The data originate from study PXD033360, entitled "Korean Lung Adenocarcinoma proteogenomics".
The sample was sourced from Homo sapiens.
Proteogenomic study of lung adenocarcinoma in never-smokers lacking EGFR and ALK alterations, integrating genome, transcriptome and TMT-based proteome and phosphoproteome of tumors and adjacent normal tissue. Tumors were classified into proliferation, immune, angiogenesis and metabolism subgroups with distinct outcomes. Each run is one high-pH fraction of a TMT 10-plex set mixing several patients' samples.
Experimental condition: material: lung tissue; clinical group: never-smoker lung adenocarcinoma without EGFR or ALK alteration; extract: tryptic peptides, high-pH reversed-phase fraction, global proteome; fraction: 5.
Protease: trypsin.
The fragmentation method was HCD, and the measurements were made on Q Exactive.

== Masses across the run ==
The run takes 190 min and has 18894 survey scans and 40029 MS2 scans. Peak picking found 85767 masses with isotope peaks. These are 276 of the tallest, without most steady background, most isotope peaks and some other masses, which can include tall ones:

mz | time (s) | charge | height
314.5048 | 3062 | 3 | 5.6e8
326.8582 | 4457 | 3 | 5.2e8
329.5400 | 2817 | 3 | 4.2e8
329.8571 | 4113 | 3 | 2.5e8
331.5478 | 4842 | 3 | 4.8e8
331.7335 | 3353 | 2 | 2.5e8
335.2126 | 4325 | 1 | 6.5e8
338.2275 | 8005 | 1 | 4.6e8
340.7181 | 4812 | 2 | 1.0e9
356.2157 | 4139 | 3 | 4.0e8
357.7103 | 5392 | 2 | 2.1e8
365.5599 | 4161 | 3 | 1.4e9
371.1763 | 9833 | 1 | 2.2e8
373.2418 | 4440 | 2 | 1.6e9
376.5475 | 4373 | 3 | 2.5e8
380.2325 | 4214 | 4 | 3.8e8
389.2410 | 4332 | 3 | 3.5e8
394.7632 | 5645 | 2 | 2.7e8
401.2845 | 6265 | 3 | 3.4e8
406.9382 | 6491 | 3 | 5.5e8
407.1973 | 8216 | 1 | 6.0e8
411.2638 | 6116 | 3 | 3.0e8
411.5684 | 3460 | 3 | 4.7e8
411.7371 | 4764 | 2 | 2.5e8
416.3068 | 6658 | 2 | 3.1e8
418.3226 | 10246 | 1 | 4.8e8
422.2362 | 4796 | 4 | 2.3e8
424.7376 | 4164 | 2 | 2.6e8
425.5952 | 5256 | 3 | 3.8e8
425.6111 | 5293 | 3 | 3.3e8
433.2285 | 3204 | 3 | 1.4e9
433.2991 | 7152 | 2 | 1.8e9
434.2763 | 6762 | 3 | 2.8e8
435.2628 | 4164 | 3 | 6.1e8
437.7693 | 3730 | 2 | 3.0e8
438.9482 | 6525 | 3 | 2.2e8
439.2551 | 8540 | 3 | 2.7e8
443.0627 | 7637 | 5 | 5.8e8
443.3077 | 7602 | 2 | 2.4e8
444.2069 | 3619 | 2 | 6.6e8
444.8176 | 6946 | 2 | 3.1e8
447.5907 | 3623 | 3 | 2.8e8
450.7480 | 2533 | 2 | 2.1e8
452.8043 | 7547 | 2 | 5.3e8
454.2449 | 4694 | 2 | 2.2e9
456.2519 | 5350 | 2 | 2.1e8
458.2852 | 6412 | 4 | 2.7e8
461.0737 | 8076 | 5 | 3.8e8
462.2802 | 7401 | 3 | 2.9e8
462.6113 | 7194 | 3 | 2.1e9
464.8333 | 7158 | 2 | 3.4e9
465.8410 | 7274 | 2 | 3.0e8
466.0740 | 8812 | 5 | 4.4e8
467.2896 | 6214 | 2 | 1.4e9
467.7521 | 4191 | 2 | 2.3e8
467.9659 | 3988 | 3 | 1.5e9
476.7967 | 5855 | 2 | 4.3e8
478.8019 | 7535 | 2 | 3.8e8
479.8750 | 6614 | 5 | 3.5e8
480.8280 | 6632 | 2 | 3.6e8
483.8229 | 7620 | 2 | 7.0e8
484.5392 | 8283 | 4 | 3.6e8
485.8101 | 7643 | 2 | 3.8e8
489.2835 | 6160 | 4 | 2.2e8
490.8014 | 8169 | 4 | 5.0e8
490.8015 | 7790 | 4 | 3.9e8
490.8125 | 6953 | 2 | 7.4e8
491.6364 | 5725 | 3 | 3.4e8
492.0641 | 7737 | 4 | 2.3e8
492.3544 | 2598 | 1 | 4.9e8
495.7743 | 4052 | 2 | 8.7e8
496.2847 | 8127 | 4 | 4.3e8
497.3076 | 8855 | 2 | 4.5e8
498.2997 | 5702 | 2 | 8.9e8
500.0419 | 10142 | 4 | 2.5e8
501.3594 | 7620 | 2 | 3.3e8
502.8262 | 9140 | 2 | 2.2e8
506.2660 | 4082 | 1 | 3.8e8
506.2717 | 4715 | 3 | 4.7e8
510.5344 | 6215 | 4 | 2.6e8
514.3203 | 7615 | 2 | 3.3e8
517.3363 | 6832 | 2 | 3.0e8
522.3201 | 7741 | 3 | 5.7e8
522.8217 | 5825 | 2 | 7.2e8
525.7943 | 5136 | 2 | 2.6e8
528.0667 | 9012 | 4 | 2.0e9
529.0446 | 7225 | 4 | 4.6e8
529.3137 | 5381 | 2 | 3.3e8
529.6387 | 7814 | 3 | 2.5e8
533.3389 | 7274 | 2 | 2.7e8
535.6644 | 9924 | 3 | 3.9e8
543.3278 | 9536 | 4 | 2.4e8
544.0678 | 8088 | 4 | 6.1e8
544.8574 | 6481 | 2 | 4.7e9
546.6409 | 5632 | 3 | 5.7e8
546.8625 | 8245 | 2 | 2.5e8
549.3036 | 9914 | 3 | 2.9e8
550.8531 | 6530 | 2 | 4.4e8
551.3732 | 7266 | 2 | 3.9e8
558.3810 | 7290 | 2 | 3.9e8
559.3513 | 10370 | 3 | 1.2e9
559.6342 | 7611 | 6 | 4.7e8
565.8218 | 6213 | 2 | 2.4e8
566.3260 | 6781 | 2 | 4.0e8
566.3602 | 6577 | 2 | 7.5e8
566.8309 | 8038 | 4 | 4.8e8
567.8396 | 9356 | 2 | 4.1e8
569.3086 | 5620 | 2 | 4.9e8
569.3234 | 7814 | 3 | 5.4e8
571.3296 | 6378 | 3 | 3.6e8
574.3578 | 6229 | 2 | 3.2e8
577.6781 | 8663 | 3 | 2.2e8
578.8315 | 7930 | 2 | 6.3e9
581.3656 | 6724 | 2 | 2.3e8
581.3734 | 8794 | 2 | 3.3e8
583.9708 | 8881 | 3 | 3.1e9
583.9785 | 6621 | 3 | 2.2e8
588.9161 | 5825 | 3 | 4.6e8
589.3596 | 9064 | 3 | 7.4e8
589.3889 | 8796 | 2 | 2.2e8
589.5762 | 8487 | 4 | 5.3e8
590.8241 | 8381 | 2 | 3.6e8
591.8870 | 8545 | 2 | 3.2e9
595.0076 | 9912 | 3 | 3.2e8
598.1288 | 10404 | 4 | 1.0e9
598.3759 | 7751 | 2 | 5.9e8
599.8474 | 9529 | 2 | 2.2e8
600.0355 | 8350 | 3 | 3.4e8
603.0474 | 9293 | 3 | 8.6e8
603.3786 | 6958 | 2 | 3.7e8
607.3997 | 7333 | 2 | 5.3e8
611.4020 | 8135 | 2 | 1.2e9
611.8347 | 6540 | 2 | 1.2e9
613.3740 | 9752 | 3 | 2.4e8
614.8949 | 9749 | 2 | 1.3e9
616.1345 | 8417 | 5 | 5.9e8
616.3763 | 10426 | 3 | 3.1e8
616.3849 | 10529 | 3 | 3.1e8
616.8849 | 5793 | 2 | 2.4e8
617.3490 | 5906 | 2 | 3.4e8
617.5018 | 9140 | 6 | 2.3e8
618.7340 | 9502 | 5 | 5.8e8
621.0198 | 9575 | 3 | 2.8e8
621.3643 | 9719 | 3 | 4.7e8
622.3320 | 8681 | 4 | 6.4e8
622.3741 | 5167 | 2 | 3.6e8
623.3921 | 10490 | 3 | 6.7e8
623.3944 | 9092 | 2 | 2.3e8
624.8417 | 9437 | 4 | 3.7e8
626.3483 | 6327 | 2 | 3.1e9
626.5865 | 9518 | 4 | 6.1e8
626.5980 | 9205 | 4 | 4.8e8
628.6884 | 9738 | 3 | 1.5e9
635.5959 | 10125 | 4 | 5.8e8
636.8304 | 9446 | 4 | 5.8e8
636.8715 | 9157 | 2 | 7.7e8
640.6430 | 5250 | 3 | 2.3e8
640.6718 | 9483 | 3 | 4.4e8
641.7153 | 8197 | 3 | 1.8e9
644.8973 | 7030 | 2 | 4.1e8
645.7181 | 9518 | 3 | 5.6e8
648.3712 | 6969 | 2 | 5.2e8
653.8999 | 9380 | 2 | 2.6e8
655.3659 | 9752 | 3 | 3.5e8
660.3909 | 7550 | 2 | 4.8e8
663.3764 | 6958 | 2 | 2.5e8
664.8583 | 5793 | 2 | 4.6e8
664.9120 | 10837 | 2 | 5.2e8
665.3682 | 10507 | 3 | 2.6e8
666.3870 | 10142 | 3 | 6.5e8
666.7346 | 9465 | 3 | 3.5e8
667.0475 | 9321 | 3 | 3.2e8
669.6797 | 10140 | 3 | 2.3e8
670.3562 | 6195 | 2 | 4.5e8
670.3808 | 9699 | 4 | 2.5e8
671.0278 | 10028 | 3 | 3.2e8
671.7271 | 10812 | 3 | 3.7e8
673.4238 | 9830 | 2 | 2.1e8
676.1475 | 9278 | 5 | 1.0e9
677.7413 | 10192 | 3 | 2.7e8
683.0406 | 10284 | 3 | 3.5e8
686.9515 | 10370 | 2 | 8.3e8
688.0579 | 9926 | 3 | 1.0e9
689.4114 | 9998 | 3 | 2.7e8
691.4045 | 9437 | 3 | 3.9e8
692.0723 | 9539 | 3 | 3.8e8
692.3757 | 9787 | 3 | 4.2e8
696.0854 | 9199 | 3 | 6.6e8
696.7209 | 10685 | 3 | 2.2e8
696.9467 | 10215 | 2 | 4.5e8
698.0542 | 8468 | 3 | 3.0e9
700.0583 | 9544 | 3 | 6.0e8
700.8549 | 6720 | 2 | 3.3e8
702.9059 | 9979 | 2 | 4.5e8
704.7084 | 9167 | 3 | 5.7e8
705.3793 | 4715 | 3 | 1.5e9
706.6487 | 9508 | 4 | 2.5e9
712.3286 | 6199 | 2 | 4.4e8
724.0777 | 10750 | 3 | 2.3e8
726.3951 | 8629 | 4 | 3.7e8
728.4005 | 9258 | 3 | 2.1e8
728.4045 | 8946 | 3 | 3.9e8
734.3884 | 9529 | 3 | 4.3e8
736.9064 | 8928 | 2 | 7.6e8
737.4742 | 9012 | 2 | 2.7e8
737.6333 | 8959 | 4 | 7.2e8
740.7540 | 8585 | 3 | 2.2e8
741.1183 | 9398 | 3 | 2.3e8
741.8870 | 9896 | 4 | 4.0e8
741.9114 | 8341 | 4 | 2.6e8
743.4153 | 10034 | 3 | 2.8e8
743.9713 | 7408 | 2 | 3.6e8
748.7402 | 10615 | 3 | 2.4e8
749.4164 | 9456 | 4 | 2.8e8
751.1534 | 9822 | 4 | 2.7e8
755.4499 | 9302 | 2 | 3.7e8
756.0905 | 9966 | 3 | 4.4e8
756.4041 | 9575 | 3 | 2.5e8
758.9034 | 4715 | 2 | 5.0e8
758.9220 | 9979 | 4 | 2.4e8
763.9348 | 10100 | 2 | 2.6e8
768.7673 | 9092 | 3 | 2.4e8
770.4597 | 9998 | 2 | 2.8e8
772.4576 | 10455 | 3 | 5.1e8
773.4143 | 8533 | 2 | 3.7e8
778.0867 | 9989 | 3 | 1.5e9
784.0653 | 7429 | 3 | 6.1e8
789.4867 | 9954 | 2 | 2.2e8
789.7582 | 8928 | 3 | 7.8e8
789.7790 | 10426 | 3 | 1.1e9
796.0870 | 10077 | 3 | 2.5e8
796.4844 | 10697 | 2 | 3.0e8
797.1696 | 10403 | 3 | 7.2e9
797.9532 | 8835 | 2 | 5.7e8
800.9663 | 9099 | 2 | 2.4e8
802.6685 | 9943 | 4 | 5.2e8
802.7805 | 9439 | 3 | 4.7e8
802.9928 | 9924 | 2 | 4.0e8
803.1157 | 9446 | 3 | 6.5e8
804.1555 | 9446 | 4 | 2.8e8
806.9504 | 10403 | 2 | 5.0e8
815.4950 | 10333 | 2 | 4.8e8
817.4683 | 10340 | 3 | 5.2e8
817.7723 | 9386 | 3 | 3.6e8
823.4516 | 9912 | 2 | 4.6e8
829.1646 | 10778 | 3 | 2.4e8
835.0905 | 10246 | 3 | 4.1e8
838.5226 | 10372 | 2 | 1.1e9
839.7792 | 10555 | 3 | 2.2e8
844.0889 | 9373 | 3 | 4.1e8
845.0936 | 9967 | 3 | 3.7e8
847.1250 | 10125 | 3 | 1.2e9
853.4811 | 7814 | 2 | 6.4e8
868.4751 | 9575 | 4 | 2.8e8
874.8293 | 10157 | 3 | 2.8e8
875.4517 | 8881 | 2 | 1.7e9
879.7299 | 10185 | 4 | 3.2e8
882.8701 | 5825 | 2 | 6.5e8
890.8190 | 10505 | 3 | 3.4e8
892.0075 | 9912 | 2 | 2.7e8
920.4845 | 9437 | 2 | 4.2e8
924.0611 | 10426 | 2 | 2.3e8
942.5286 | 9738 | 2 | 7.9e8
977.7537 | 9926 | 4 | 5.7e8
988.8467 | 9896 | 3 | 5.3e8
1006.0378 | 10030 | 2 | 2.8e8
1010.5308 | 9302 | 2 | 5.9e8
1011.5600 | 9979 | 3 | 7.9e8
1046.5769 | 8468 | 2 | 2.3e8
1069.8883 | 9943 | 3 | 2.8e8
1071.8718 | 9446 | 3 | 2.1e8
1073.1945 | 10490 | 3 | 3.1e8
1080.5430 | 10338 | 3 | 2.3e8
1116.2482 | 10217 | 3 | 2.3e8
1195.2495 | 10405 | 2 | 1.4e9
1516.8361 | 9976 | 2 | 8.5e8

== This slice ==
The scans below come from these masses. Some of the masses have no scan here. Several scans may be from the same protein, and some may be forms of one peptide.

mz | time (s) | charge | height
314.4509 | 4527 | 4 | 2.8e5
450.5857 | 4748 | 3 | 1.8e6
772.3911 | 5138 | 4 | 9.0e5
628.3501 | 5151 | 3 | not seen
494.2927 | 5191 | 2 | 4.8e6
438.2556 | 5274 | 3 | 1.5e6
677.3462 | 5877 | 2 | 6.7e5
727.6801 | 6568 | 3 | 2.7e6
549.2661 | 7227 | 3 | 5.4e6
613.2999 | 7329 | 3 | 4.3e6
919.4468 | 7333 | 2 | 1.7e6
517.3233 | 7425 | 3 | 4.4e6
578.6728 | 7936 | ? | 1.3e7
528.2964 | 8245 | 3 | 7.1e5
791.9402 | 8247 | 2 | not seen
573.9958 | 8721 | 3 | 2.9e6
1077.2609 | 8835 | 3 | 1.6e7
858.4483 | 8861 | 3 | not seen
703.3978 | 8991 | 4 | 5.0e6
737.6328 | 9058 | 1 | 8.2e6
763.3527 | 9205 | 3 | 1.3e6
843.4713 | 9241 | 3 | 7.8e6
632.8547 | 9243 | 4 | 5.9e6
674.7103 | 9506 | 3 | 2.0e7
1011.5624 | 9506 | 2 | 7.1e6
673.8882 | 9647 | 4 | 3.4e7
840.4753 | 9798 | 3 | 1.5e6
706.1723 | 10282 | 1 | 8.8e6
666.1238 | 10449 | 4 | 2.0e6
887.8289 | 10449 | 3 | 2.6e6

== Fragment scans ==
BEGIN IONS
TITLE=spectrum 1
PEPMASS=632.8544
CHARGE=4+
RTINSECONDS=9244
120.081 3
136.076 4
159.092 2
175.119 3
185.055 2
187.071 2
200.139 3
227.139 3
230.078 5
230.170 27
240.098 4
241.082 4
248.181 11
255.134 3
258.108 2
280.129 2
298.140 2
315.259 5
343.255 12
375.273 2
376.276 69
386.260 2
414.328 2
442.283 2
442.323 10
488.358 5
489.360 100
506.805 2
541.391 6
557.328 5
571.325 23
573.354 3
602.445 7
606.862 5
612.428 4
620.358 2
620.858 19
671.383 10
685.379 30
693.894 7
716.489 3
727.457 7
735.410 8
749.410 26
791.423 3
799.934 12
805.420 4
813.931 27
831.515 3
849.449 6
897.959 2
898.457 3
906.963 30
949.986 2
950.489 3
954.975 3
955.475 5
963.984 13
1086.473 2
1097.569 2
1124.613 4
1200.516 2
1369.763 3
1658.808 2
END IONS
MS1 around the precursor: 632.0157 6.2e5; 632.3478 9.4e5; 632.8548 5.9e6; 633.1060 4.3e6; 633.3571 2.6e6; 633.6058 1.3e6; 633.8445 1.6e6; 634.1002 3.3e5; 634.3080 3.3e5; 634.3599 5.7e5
Leading candidate: [+229.1629]-LVVADREEVEQEADNILK[+229.1629] 99%
Matched peaks:
y1 376.276
y2 489.360
y3 602.445
y4 716.489
y5 831.515
b1 343.255
b2 442.323
b3 541.391
b4 612.428
b5 727.457
b6++ 442.283
b7++ 506.805
b8++ 571.325
b9++ 620.858
b10 1369.763
b10++ 685.379
b11++ 749.410
b12++ 813.931
b13++ 849.449
b14++ 906.963
b15++ 963.984
y14-H2O++ 949.986
b8-NH3 1124.613
b12-NH3++ 805.420
b14-H2O++ 897.959
b14-NH3++ 898.457
b15-H2O++ 954.975
b15-NH3++ 955.475
a1 315.259
a2 414.328
internal AD 187.071
internal DN 230.078
internal EQ-H2O 240.098
internal EQ 258.108
intact tag 230.170
y14-H2O++ M+1 950.489

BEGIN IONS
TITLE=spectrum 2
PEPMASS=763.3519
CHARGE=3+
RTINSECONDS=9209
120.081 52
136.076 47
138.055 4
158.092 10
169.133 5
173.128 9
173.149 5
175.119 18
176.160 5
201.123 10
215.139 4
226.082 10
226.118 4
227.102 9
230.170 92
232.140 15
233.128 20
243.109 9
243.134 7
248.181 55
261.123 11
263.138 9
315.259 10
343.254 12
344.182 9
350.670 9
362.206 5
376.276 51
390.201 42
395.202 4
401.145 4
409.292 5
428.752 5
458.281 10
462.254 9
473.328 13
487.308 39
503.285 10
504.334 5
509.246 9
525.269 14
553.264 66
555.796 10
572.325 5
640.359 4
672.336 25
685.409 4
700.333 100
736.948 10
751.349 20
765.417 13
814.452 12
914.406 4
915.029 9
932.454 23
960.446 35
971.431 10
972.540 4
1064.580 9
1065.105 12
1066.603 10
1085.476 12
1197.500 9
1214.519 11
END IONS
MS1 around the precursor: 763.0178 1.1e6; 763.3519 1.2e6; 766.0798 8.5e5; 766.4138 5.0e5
Leading candidate: [+229.1629]-C[+57.0215]YFPYLENGYNQNYGR at M+1 99%
Matched peaks:
y1 175.119
y2 232.140
y3 395.202
y4 509.246
y6 751.349
y7 914.406
y8 971.431
y9 1085.476
y10 1214.519
b1 390.201
b2 553.264
b3 700.333
b5 960.446
y1-NH3 158.092
y10-NH3 1197.500
a1 362.206
a2 525.269
a3 672.336
a5 932.454
internal LE-CO 215.139
internal PY-CO 233.128
internal NQ 243.109
internal LE 243.134
internal PY 261.123
Imm-F 120.081
Imm-Y 136.076
intact tag 230.170

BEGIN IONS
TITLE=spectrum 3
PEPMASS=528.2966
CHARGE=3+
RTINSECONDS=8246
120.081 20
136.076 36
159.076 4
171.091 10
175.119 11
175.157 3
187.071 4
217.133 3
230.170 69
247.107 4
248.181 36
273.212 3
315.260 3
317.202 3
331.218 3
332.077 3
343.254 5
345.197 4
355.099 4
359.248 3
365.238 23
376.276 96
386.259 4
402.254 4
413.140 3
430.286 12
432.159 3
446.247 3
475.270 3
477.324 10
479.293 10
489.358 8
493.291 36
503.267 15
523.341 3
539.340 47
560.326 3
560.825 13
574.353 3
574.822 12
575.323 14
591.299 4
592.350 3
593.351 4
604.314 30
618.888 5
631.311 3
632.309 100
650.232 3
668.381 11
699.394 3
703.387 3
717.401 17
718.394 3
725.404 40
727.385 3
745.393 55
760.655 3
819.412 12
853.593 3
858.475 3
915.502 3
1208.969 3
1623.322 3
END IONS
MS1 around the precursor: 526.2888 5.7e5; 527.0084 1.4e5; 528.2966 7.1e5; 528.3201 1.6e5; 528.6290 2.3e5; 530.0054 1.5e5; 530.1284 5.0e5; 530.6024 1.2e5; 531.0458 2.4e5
Leading candidate: [+229.1629]-DTGELLGEYK[+229.1629] 99%
Matched peaks:
y1 376.276
y2 539.340
y3 668.381
y4 725.404
b1 345.197
b2 446.247
b3 503.267
b4 632.309
b5 745.393
b6 858.475
b7 915.502
y1-NH3 359.248
b5-H2O 727.385
a1 317.202
a3 475.270
a4 604.314
a5 717.401
internal TG 159.076
internal GE 187.071
Imm-Y 136.076
intact tag 230.170

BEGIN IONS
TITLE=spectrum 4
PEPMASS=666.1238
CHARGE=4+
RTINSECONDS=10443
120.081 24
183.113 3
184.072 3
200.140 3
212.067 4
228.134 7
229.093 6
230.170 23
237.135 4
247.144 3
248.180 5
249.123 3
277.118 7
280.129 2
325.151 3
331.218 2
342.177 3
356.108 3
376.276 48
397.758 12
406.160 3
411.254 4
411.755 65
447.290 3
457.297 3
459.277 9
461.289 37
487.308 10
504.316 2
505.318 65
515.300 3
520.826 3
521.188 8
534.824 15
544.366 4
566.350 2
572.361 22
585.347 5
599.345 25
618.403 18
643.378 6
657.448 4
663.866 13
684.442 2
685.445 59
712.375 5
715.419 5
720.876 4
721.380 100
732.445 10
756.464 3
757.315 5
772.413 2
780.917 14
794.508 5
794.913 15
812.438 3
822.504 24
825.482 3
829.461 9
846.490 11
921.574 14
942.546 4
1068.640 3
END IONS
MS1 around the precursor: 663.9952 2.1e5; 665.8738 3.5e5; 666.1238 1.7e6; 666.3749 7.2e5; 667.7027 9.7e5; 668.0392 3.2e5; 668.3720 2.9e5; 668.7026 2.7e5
Leading candidate: [+229.1629]-TQLLHVFEEDFILNNLEK[+229.1629] at M+1 99%
Matched peaks:
y1 376.276
y2 505.318
y3 618.403
y4 732.445
y5 846.490
b1 331.218
b2 459.277
b3 572.361
b4 685.445
b5 822.504
b5++ 411.755
b6 921.574
b6++ 461.289
b7 1068.640
b7++ 534.824
b8++ 599.345
b9++ 663.866
b10++ 721.380
b11++ 794.913
y2-H2O 487.308
y4-NH3 715.419
y5-NH3 829.461
y6-NH3 942.546
b10-H2O++ 712.375
a3 544.366
a4 657.448
a5 794.508
internal LN-CO 200.140
internal LN 228.134
internal NN 229.093
internal HV 237.135
internal VF 247.144
internal FE-CO 249.123
internal FE 277.118
internal LNN 342.177
internal FEE 406.160
internal FEED 521.188
Imm-F 120.081
intact tag 230.170

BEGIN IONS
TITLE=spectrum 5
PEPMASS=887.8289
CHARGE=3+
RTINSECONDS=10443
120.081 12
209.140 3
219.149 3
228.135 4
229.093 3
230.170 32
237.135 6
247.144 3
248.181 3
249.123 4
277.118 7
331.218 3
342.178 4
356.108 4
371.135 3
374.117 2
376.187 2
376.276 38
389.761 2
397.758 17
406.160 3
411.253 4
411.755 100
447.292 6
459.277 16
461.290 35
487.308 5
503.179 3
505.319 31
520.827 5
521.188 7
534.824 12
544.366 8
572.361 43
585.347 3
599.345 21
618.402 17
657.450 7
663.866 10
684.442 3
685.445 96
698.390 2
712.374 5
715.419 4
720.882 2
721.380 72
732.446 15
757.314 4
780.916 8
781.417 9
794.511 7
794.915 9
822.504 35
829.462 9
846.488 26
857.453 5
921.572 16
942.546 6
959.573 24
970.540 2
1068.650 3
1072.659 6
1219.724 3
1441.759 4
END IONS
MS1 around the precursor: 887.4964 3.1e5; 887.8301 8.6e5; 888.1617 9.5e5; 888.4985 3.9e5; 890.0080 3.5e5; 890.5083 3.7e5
Leading candidate: [+229.1629]-TQLLHVFEEDFILNNLEK[+229.1629] at M+1 99%
Matched peaks:
y1 376.276
y2 505.319
y3 618.402
y4 732.446
y5 846.488
y6 959.573
y7 1072.659
y8 1219.724
b1 331.218
b2 459.277
b3 572.361
b4 685.445
b5 822.504
b5++ 411.755
b6 921.572
b6++ 461.290
b7 1068.650
b7++ 534.824
b8++ 599.345
b9++ 663.866
b10 1441.759
b10++ 721.380
b11++ 794.915
y2-H2O 487.308
y4-NH3 715.419
y5-NH3 829.462
y6-NH3 942.546
b10-H2O++ 712.374
a3 544.366
a4 657.450
a5 794.511
internal HV-CO 209.140
internal VF-CO 219.149
internal LN 228.135
internal NN 229.093
internal HV 237.135
internal VF 247.144
internal FE-CO 249.123
internal FE 277.118
internal LNN 342.178
internal EED-H2O 356.108
internal EED 374.117
internal VFE 376.187
internal FEE 406.160
internal FEED 521.188
Imm-F 120.081
intact tag 230.170

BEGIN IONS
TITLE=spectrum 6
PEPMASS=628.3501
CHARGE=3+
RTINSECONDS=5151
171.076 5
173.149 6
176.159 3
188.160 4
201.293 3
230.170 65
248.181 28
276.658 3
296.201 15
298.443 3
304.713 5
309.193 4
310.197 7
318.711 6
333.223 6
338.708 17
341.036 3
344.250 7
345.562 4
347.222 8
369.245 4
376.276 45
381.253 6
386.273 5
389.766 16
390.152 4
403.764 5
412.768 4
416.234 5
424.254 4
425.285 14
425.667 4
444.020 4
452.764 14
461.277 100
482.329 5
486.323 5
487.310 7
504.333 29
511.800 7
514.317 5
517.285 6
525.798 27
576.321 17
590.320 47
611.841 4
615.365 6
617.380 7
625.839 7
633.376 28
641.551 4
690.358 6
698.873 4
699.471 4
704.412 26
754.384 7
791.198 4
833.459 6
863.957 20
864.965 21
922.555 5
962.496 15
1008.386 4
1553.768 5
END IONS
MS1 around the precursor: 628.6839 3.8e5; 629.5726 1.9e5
Leading candidate: [+229.1629]-RLHGLDEEAEQK[+229.1629] 99%
Matched peaks:
y1 376.276
y2 504.333
y3 633.376
y4 704.412
y5 833.459
y6 962.496
b1 386.273
b3++ 318.711
b4++ 347.222
b5++ 403.764
b6++ 461.277
b7++ 525.798
b8++ 590.320
b9++ 625.839
b10++ 690.358
b11++ 754.384
y2-H2O 486.323
y2-NH3 487.310
y3-H2O 615.365
b2-NH3 482.329
b3-NH3++ 310.197
b4-NH3++ 338.708
b6-NH3++ 452.764
b7-NH3++ 517.285
intact tag 230.170

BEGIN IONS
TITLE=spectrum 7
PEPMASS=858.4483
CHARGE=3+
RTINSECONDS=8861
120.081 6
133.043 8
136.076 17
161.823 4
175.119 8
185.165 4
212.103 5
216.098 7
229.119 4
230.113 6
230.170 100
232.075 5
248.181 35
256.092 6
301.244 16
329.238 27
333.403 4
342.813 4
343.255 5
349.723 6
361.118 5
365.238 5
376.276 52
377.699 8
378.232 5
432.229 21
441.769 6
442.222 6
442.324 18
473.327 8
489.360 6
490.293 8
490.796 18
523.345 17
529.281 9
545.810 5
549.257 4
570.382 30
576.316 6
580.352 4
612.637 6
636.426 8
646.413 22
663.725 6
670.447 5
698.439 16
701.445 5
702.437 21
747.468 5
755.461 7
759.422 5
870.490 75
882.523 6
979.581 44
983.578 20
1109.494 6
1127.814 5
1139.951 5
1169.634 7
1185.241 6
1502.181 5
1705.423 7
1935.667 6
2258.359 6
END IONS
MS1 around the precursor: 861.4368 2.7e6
Leading candidate: [+229.1629]-VLQQGDIGEC[+57.0215]AEPYM[+15.9949]IFK[+229.1629] at M+1 90%; alternatively [+229.1629]-VLQQGDIGEC[+57.0215]AEP[+15.9949]YMIFK[+229.1629] at M+1 10%
Matched peaks (top candidate):
y1 376.276
y2 523.345
y3 636.426
b1 329.238
b2 442.324
b3 570.382
b4 698.439
b5 755.461
b6 870.490
b7 983.578
b9 1169.634
y5-CH4SO 882.523
y6-CH4SO 979.581
a1 301.244
a4 670.447
internal EC[+57.0215]A 361.118
Imm-F 120.081
Imm-C(cam) 133.043
Imm-Y 136.076
intact tag 230.170

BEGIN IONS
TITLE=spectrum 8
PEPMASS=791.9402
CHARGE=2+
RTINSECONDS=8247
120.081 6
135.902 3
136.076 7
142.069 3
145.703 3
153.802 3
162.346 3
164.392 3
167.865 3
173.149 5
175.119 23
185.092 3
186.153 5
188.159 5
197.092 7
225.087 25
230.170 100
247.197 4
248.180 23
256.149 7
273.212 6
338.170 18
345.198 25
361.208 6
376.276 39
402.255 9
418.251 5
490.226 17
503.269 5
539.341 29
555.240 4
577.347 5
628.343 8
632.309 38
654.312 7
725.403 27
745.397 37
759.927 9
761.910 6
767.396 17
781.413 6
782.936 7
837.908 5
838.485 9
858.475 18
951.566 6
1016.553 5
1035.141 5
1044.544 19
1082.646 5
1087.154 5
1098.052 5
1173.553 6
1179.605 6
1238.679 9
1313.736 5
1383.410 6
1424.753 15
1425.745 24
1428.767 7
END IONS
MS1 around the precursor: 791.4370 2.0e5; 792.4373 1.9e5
Same neutral mass as scan 3, at another charge and at about the same time. The peaks in common include that scan's b1, b3, b4, b5, b6, y1, y2 and y4.
Leading candidate: [+229.1629]-DTGELLGEYK[+229.1629] 99%
Matched peaks:
y1 376.276
y2 539.341
y4 725.403
y5 838.485
y6 951.566
y9 1238.679
b1 345.198
b3 503.269
b4 632.309
b5 745.397
b6 858.475
b8 1044.544
a2 418.251
precursor-H2O++ 782.936
Imm-Y 136.076
intact tag 230.170

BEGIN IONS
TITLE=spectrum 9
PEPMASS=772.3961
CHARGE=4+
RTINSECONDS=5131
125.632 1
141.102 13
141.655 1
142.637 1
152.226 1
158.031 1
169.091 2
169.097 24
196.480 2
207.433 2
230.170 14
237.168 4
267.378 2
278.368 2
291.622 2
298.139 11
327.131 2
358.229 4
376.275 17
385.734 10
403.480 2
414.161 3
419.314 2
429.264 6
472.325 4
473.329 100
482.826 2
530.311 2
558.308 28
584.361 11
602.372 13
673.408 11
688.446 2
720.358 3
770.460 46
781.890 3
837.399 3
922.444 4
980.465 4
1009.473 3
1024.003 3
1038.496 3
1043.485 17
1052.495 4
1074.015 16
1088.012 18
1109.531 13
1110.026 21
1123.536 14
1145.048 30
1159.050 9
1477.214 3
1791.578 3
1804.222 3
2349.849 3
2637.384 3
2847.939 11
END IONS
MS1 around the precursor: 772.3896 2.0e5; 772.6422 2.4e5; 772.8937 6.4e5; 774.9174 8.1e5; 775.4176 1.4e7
Leading candidate: [+42.0106]-AENGESSGPPRPSRGPAAAQGSAAAPAEPK[+229.1629] 90%
Matched peaks:
y1 376.275
y2 473.329
y2++ 237.168
y3 602.372
y4 673.408
y5 770.460
y5++ 385.734
b4 414.161
b20++ 980.465
b22++ 1052.495
b23++ 1088.012
b24++ 1123.536
b25++ 1159.050
y3-H2O 584.361
b22-H2O++ 1043.485
internal PA-CO 141.102
internal PA 169.097
internal PAE 298.139
intact tag 230.170

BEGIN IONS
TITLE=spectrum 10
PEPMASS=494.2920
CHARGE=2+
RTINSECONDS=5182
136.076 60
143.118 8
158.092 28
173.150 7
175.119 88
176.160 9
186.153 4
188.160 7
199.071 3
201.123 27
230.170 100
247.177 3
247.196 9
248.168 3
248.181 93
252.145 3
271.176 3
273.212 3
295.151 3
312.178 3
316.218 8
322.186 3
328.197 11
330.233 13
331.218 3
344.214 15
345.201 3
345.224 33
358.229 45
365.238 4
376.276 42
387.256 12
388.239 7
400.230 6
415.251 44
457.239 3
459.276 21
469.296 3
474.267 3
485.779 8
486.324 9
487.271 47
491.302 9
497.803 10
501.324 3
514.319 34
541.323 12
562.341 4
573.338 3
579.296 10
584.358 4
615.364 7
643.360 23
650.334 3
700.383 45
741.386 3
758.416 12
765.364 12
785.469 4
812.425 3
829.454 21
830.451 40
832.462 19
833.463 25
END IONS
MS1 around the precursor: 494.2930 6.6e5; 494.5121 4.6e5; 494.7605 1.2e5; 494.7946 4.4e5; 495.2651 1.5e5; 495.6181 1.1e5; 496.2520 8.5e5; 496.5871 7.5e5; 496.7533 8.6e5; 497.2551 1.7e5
Leading candidate: [+229.1629]-NAVEGLR 99%
Matched peaks:
y1 175.119
y3 345.224
y4 474.267
y5 573.338
b1 344.214
b2 415.251
b3 514.319
b4 643.360
b5 700.383
y1-NH3 158.092
y2-NH3 271.176
y3-NH3 328.197
y4-NH3 457.239
a1 316.218
a2 387.256
a3 486.324
a4 615.364
precursor-NH3++ 485.779
intact tag 230.170

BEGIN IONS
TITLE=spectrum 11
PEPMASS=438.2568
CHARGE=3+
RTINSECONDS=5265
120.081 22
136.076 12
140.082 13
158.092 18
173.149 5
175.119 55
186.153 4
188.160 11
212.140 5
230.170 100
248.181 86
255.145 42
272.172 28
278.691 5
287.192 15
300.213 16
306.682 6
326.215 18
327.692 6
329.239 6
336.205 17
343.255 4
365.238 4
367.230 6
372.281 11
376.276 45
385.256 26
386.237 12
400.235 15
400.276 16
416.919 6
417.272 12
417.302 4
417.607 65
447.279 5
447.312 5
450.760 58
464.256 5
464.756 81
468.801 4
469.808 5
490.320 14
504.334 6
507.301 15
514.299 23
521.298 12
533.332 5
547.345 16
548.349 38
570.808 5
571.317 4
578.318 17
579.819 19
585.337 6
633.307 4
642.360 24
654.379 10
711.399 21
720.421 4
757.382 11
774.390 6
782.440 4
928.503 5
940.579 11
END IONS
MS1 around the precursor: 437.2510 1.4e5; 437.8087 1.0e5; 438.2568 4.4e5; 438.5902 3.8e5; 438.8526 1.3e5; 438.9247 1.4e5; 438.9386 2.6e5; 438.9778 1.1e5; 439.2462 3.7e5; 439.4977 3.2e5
Leading candidate: [+229.1629]-GLRDGAELPR 99%
Matched peaks:
y1 175.119
y2 272.172
y3 385.256
y4 514.299
y5 585.337
y6 642.360
y7 757.382
b1 287.192
b2 400.276
b3++ 278.691
b4++ 336.205
b6++ 400.235
b7 928.503
b7++ 464.756
b8++ 521.298
y1-NH3 158.092
y2-NH3 255.145
b4-NH3 654.379
b4-NH3++ 327.692
b5-NH3 711.399
b6-NH3 782.440
a2 372.281
intact tag 230.170

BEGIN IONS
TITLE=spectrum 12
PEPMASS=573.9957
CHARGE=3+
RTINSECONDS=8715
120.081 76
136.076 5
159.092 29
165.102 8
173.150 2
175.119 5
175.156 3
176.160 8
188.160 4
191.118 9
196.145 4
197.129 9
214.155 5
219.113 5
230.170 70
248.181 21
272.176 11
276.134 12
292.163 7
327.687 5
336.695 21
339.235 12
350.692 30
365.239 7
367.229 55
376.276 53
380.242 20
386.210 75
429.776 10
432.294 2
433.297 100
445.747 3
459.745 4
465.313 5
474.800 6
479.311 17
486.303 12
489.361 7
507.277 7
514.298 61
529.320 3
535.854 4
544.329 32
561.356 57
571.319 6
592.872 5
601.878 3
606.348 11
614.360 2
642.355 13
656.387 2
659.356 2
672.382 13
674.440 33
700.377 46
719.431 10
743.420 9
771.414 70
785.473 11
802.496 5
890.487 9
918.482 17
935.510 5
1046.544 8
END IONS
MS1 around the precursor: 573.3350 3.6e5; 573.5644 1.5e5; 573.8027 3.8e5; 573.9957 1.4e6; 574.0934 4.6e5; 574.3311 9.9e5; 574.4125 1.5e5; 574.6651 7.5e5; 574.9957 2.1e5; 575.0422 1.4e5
Leading candidate: [+229.1629]-HFWAFQLQGK[+229.1629] 99%
Matched peaks:
y1 376.276
y2 433.297
y3 561.356
y4 674.440
y5 802.496
b1 367.229
b2 514.298
b3 700.377
b3++ 350.692
b4 771.414
b4++ 386.210
b5 918.482
b5++ 459.745
b6 1046.544
y3-NH3 544.329
y5-NH3 785.473
a1 339.235
a2 486.303
a3 672.382
a4 743.420
a5 890.487
internal AF-CO 191.118
internal AF 219.113
internal FQ 276.134
Imm-F 120.081
Imm-W 159.092
intact tag 230.170

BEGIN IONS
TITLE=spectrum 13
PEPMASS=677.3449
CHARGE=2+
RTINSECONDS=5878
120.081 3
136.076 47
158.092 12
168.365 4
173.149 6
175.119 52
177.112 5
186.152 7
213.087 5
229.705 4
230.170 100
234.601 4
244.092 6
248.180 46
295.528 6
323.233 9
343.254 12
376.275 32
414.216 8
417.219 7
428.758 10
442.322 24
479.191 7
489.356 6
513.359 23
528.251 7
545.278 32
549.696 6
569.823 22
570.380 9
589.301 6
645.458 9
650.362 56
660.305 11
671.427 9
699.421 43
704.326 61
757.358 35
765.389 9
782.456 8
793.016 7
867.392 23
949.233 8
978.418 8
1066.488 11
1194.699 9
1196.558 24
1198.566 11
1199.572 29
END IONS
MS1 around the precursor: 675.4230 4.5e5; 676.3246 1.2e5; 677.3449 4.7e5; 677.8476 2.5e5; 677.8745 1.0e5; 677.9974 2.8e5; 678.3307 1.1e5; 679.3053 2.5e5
Leading candidate: no confident match

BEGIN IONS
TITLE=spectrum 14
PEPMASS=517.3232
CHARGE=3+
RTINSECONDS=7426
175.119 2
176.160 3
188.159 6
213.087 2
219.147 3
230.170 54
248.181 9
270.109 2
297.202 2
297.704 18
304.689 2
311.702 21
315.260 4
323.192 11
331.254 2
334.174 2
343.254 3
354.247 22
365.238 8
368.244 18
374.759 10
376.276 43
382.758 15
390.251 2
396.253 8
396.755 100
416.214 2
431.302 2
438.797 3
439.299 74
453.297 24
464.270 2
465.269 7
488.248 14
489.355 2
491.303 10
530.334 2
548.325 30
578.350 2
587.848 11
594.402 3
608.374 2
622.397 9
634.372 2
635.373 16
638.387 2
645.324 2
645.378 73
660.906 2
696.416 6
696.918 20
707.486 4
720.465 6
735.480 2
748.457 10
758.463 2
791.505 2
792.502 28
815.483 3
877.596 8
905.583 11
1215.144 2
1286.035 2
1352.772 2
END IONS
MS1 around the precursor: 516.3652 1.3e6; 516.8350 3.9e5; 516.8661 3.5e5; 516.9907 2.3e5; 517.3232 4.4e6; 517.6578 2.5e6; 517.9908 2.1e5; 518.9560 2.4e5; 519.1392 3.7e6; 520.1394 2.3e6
Leading candidate: [+229.1629]-IHQLALTGE[-18.0106]K[+229.1629] 40%; alternatively [+229.1629]-IHQLALT[-18.0106]GEK[+229.1629] 30%
Matched peaks (top candidate):
y1 376.276
y4 645.378
y4++ 323.192
y5 758.463
b1 343.254
b3 608.374
b3++ 304.689
b5 792.502
b5++ 396.755
b6 905.583
b6++ 453.297
b9++ 587.848
a1 315.260
internal TGE[-18.0106] 270.109
intact tag 230.170

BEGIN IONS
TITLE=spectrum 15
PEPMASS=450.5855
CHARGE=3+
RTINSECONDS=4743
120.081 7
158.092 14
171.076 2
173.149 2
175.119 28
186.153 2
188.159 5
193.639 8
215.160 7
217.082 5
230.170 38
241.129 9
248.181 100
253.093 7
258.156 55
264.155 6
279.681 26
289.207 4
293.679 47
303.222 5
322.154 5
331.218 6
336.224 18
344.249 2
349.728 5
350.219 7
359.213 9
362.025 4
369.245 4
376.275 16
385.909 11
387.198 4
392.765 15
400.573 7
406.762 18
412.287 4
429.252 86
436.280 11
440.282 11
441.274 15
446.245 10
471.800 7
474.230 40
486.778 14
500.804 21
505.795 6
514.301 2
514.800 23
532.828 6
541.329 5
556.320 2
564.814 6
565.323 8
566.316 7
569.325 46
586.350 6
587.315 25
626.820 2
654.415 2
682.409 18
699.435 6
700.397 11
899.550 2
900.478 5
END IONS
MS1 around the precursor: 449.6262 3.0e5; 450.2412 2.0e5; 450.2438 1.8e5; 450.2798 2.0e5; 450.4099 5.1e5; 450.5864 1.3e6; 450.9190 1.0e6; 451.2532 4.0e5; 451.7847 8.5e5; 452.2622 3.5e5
Leading candidate: [+229.1629]-RAEILSEM[+15.9949]R 99%
Matched peaks:
y1 175.119
y2 322.154
b1++ 193.639
b3 586.350
b3++ 293.679
b4 699.435
b4++ 350.219
b5++ 406.762
b6 899.550
b7++ 514.800
y1-NH3 158.092
y2-CH4SO 258.156
y3-CH4SO 387.198
y5-CH4SO 587.315
y6-CH4SO 700.397
y8-CH4SO 900.478
y8-NH3++ 474.230
b2-NH3 440.282
b3-NH3 569.325
b4-NH3 682.409
b6-H2O++ 441.274
b7-H2O++ 505.795
precursor-CH4SO+++ 429.252
intact tag 230.170

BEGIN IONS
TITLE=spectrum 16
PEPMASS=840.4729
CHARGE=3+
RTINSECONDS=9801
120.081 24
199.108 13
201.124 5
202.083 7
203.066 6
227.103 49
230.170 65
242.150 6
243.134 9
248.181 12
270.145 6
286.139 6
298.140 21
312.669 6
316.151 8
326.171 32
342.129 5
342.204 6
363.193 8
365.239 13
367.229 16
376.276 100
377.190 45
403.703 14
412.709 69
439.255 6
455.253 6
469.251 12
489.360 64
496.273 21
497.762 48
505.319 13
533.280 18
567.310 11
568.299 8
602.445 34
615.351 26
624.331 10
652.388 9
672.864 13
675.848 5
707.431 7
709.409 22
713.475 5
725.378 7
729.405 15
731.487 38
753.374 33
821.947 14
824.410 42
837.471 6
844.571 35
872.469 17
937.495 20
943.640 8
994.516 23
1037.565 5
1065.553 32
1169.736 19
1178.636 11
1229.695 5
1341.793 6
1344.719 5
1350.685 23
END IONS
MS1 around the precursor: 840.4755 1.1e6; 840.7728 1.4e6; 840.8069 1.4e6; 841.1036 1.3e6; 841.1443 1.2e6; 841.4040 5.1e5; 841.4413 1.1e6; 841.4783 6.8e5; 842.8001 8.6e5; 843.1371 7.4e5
Leading candidate: [+229.1629]-HEAGEALGAIGDPEVLEILK[+229.1629] 99%
Matched peaks:
y1 376.276
y2 489.360
y3 602.445
y4 731.487
y5 844.571
y6 943.640
y8 1169.736
y10 1341.793
b1 367.229
b2 496.273
b3 567.310
b4 624.331
b4++ 312.669
b5 753.374
b5++ 377.190
b6 824.410
b6++ 412.709
b7 937.495
b7++ 469.251
b8 994.516
b8++ 497.762
b9 1065.553
b9++ 533.280
b10 1178.636
b12 1350.685
b12++ 675.848
y4-H2O 713.475
b6-H2O++ 403.703
a5 725.378
a9 1037.565
internal PE-CO 199.108
internal PE 227.103
internal ALG 242.150
internal LE 243.134
internal IGD 286.139
internal PEV 326.171
internal DPE 342.129
internal EVL 342.204
internal PEVL 439.255
internal PEVLE 568.299
intact tag 230.170

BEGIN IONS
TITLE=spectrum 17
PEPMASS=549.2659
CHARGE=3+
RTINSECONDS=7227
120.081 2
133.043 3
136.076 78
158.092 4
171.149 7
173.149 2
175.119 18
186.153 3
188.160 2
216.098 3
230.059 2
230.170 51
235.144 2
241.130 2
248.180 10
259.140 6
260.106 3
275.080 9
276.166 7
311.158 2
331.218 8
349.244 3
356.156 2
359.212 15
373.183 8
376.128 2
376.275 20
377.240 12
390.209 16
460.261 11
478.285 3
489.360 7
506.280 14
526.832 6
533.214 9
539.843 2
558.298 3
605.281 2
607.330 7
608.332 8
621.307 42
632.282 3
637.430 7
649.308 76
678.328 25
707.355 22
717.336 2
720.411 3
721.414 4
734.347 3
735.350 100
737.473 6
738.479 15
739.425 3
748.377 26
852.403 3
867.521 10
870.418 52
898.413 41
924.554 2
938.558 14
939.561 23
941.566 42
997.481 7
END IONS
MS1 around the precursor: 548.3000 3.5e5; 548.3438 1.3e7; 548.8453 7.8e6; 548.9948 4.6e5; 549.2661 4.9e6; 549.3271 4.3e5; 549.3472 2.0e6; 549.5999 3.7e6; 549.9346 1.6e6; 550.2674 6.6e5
Leading candidate: [+229.1629]-FEDGGYVVC[+57.0215]NTR 99%
Matched peaks:
y1 175.119
y2 276.166
y3 390.209
y5 649.308
y6 748.377
b1 377.240
b2 506.280
b3 621.307
b4 678.328
b5 735.350
b6 898.413
b7 997.481
y1-NH3 158.092
y2-NH3 259.140
y3-NH3 373.183
y4-NH3 533.214
y5-NH3 632.282
b5-H2O 717.336
a1 349.244
a2 478.285
a5 707.355
a6 870.418
internal NT 216.098
internal VC[+57.0215] 260.106
internal C[+57.0215]N 275.080
internal C[+57.0215]NT 376.128
Imm-F 120.081
Imm-C(cam) 133.043
Imm-Y 136.076
intact tag 230.170

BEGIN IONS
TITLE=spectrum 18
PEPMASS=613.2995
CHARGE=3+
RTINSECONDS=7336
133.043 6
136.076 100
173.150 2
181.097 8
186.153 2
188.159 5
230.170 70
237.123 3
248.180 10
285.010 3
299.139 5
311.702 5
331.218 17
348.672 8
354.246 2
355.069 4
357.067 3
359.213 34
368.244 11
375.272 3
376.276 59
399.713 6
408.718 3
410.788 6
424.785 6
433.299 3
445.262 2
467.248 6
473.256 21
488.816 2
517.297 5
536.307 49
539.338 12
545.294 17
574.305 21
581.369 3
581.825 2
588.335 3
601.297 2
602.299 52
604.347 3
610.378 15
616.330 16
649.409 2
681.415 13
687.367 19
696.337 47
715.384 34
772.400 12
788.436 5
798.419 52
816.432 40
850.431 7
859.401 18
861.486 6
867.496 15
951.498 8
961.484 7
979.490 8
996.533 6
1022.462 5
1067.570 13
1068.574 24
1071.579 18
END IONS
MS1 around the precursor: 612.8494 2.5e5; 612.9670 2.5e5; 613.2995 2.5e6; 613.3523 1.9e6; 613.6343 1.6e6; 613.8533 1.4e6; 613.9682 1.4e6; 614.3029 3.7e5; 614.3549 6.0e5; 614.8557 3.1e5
Leading candidate: [+229.1629]-ENELTYYC[+57.0215]C[+57.0215]K[+229.1629] 99%
Matched peaks:
y1 376.276
y2 536.307
y3 696.337
y3++ 348.672
y4 859.401
y5 1022.462
b1 359.213
b2 473.256
b3 602.299
b4 715.384
b5 816.432
b6 979.490
b5-H2O 798.419
b6-H2O 961.484
a1 331.218
a2 445.262
a3 574.305
a5 788.436
a6 951.498
Imm-C(cam) 133.043
Imm-Y 136.076
intact tag 230.170

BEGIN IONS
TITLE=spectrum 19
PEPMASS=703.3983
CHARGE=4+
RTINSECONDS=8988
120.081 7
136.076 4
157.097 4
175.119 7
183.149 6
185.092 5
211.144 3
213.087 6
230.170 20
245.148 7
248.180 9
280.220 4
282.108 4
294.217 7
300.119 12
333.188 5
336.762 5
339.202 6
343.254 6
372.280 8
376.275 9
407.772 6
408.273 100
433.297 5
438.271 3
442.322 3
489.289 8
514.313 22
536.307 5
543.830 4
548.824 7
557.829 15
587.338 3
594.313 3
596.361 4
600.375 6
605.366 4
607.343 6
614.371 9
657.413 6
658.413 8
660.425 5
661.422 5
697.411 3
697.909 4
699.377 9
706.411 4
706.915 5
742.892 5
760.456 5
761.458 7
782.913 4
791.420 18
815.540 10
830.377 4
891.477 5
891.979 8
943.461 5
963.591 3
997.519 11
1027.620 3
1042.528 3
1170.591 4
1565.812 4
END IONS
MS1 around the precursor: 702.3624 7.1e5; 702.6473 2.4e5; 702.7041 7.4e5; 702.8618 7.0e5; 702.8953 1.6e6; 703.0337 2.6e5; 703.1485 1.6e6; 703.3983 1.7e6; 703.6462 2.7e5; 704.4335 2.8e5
Leading candidate: [+229.1629]-K[+229.1629]LDPDSIPSPIQVIENDRASR at M+2 99%
Matched peaks:
y1 175.119
y3 333.188
y4 489.289
y4++ 245.148
y10++ 594.313
y12++ 699.377
y13++ 742.892
y14++ 791.420
y16++ 891.477
y18++ 997.519
b1++ 294.217
b3 815.540
b3++ 408.273
b5 1027.620
b5++ 514.313
b6++ 557.829
b7++ 614.371
b9++ 706.411
y7-NH3 830.377
y8-NH3 943.461
y9-NH3 1042.528
y10-NH3 1170.591
y14-NH3++ 782.913
b6-H2O++ 548.824
b7-H2O++ 605.366
b9-H2O++ 697.411
internal PS-CO 157.097
internal IP-CO 183.149
internal PS 185.092
internal IP 211.144
internal DP 213.087
internal PDS-H2O 282.108
internal PDS 300.119
internal PIQ 339.202
internal PIQV 438.271
intact tag 230.170
b9-H2O++ M+1 697.909
b9++ M+1 706.915
y16++ M+1 891.979

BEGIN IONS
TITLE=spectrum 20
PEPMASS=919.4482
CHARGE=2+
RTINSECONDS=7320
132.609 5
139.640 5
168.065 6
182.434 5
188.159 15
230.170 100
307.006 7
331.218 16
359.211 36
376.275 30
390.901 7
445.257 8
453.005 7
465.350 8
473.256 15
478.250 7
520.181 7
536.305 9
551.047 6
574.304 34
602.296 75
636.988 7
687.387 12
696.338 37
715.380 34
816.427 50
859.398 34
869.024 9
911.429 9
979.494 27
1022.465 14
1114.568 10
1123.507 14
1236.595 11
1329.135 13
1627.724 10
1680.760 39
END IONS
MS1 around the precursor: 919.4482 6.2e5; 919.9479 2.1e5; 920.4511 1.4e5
The same neutral mass as scan 18, in a different charge state and at about the same time. Shared peaks include scan 18's b4, b5, b6, y1, y2, y3, y4 and y5.
Leading candidate: [+229.1629]-ENELTYYC[+57.0215]C[+57.0215]K[+229.1629] 99%
Matched peaks:
y1 376.275
y2 536.305
y3 696.338
y4 859.398
y5 1022.465
y6 1123.507
y7 1236.595
b1 359.211
b2 473.256
b3 602.296
b4 715.380
b5 816.427
b6 979.494
a1 331.218
a2 445.257
a3 574.304
a4 687.387
intact tag 230.170

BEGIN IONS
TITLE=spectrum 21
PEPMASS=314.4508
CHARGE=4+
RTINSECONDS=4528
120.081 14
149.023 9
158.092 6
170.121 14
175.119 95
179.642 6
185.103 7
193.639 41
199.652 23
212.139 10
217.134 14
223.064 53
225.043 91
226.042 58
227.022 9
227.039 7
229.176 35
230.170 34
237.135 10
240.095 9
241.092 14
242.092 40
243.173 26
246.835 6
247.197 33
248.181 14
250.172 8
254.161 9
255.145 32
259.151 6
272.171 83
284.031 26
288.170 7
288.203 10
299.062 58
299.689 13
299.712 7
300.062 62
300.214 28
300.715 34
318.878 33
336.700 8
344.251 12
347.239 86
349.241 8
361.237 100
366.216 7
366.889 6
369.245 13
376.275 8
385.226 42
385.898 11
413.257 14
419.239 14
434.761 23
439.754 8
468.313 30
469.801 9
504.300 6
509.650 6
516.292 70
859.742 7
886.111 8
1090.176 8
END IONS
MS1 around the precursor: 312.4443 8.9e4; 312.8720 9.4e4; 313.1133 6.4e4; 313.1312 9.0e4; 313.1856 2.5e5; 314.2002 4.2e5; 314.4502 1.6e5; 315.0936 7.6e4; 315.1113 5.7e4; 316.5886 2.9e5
Leading candidate: [+229.1629]-RVPRPFPR at M+1 99%
Matched peaks:
y1 175.119
y2 272.171
y3 419.239
y4 516.292
y5++ 336.700
y6++ 385.226
y7++ 434.761
b1++ 193.639
b2++ 243.173
b4+++ 246.835
y1-NH3 158.092
y2-H2O 254.161
y2-NH3 255.145
b2-NH3 468.313
b4-NH3++ 361.237
Imm-F 120.081
intact tag 230.170

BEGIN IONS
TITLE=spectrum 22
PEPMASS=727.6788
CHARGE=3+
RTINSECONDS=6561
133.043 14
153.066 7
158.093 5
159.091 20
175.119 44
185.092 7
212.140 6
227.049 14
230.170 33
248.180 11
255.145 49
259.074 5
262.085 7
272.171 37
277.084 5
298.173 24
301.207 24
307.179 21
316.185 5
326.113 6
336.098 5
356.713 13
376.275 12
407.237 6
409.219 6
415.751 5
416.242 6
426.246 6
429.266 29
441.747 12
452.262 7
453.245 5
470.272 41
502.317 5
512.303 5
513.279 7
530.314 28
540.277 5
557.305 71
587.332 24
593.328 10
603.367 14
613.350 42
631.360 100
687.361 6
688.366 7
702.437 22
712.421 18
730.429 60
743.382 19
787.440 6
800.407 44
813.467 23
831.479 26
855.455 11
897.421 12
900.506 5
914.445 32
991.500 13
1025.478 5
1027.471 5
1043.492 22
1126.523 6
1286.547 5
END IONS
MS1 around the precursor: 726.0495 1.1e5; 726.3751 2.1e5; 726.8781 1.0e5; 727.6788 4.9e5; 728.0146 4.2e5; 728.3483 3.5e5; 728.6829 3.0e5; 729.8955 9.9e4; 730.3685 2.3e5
Leading candidate: [+229.1629]-AQTTVTC[+57.0215]M[+15.9949]ENGWSPTPR 99%
Matched peaks:
y1 175.119
y2 272.171
y4 470.272
y5 557.305
y6 743.382
y7 800.407
y8 914.445
y9 1043.492
b1 301.207
b2 429.266
b3 530.314
b4 631.360
b5 730.429
b6 831.479
b7 991.500
y1-NH3 158.093
y2-NH3 255.145
y4-H2O 452.262
y4-NH3 453.245
y5-NH3 540.277
y8-NH3 897.421
y9-H2O 1025.478
y10-CH4SO 1126.523
b3-H2O 512.303
b4-H2O 613.350
b5-H2O 712.421
b6-H2O 813.467
a3 502.317
a4 603.367
a5 702.437
internal SP 185.092
internal M[+15.9949]E-H2O 259.074
internal TC[+57.0215] 262.085
internal M[+15.9949]E 277.084
Imm-C(cam) 133.043
Imm-W 159.091
intact tag 230.170

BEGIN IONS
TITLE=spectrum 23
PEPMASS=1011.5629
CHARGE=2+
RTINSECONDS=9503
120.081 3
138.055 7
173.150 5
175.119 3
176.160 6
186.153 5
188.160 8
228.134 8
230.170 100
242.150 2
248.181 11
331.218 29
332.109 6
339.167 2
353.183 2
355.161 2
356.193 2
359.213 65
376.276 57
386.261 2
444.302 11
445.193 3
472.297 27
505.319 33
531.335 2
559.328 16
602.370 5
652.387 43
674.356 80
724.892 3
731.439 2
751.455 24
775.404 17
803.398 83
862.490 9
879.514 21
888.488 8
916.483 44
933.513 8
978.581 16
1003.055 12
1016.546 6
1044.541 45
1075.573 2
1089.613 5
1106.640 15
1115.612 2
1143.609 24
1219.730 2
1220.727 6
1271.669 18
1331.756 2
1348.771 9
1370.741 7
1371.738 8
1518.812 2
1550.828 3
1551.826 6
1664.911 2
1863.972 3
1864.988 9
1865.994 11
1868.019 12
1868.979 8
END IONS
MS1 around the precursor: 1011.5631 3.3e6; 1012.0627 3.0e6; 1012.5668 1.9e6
Leading candidate: [+229.1629]-ELSDEIQVQVFEK[+229.1629] 99%
Matched peaks:
y1 376.276
y2 505.319
y3 652.387
y4 751.455
y5 879.514
y6 978.581
y7 1106.640
y8 1219.730
y9 1348.771
y11 1550.828
b1 359.213
b2 472.297
b3 559.328
b4 674.356
b5 803.398
b6 916.483
b7 1044.541
b8 1143.609
b9 1271.669
b10 1370.741
y5-NH3 862.490
y7-NH3 1089.613
a1 331.218
a2 444.302
a3 531.335
a5 775.404
a6 888.488
a7 1016.546
a8 1115.612
precursor-NH3++ 1003.055
internal QV 228.134
internal IQ 242.150
internal SDE 332.109
internal QVQ 356.193
internal LSDE 445.193
Imm-F 120.081
intact tag 230.170
b10 M+1 1371.738

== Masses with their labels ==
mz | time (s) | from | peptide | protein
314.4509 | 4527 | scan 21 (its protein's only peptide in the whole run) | [+229.1629]-RVPRPFPR at M+1 | SBF1 (rests on one peptide)
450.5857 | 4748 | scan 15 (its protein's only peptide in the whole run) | [+229.1629]-RAEILSEM[+15.9949]R | OAS3 (rests on one peptide)
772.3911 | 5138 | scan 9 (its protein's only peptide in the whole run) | [+42.0106]-AENGESSGPPRPSRGPAAAQGSAAAPAEPK[+229.1629] | UBQLN2 (rests on one peptide)
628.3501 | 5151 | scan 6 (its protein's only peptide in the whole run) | [+229.1629]-RLHGLDEEAEQK[+229.1629] | MCM4 (rests on one peptide)
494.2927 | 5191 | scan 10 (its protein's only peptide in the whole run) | [+229.1629]-NAVEGLR | ATP11A (rests on one peptide)
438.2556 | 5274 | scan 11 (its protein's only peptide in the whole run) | [+229.1629]-GLRDGAELPR | NKIRAS2 (rests on one peptide)
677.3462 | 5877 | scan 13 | unassigned | -
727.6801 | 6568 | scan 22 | [+229.1629]-AQTTVTC[+57.0215]M[+15.9949]ENGWSPTPR | CFH
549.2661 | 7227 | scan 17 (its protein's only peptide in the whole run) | [+229.1629]-FEDGGYVVC[+57.0215]NTR | LGALS9B (or a close relative) (rests on one peptide)
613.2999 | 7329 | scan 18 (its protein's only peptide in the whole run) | [+229.1629]-ENELTYYC[+57.0215]C[+57.0215]K[+229.1629] | CD59 (rests on one peptide)
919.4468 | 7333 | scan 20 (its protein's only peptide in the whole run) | [+229.1629]-ENELTYYC[+57.0215]C[+57.0215]K[+229.1629] | CD59 (rests on one peptide)
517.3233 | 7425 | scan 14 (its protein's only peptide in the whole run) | [+229.1629]-IHQLALTGE[-18.0106]K[+229.1629] (only a guess) | GPR108, if the peptide is right (rests on one peptide)
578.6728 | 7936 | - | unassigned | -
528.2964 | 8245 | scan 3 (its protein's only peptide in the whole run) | [+229.1629]-DTGELLGEYK[+229.1629] | WDR83 (rests on one peptide)
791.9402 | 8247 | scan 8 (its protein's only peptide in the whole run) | [+229.1629]-DTGELLGEYK[+229.1629] | WDR83 (rests on one peptide)
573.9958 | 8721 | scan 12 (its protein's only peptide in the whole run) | [+229.1629]-HFWAFQLQGK[+229.1629] | PHYKPL (rests on one peptide)
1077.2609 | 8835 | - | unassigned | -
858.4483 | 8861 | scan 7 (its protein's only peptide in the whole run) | [+229.1629]-VLQQGDIGEC[+57.0215]AEPYM[+15.9949]IFK[+229.1629] at M+1 (site uncertain) | DOCK7 (rests on one peptide)
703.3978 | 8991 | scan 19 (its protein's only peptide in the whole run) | [+229.1629]-K[+229.1629]LDPDSIPSPIQVIENDRASR at M+2 | SEC24D (rests on one peptide)
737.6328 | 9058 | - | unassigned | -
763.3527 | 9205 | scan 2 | [+229.1629]-C[+57.0215]YFPYLENGYNQNYGR at M+1 | CFH (or a close relative)
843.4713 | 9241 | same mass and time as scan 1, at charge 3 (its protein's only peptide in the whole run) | [+229.1629]-LVVADREEVEQEADNILK[+229.1629] | DPH5 (rests on one peptide)
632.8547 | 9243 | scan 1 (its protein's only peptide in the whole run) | [+229.1629]-LVVADREEVEQEADNILK[+229.1629] | DPH5 (rests on one peptide)
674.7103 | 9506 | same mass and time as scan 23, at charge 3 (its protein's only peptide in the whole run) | [+229.1629]-ELSDEIQVQVFEK[+229.1629] | NUP210 (rests on one peptide)
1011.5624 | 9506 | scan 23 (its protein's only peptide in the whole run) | [+229.1629]-ELSDEIQVQVFEK[+229.1629] | NUP210 (rests on one peptide)
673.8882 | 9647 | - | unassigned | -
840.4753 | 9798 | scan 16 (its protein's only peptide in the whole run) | [+229.1629]-HEAGEALGAIGDPEVLEILK[+229.1629] | DOHH (rests on one peptide)
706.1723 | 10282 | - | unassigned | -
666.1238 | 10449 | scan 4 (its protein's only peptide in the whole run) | [+229.1629]-TQLLHVFEEDFILNNLEK[+229.1629] at M+1 | DMXL1 (rests on one peptide)
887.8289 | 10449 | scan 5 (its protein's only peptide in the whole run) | [+229.1629]-TQLLHVFEEDFILNNLEK[+229.1629] at M+1 | DMXL1 (rests on one peptide)

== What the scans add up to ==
- Scans 2 and 22: 2 peptides of Complement factor H (CFH, P08603). These scans cover residues 389-404 and 425-441 of its 1231 residues. 1 of the peptides could also come from a close relative.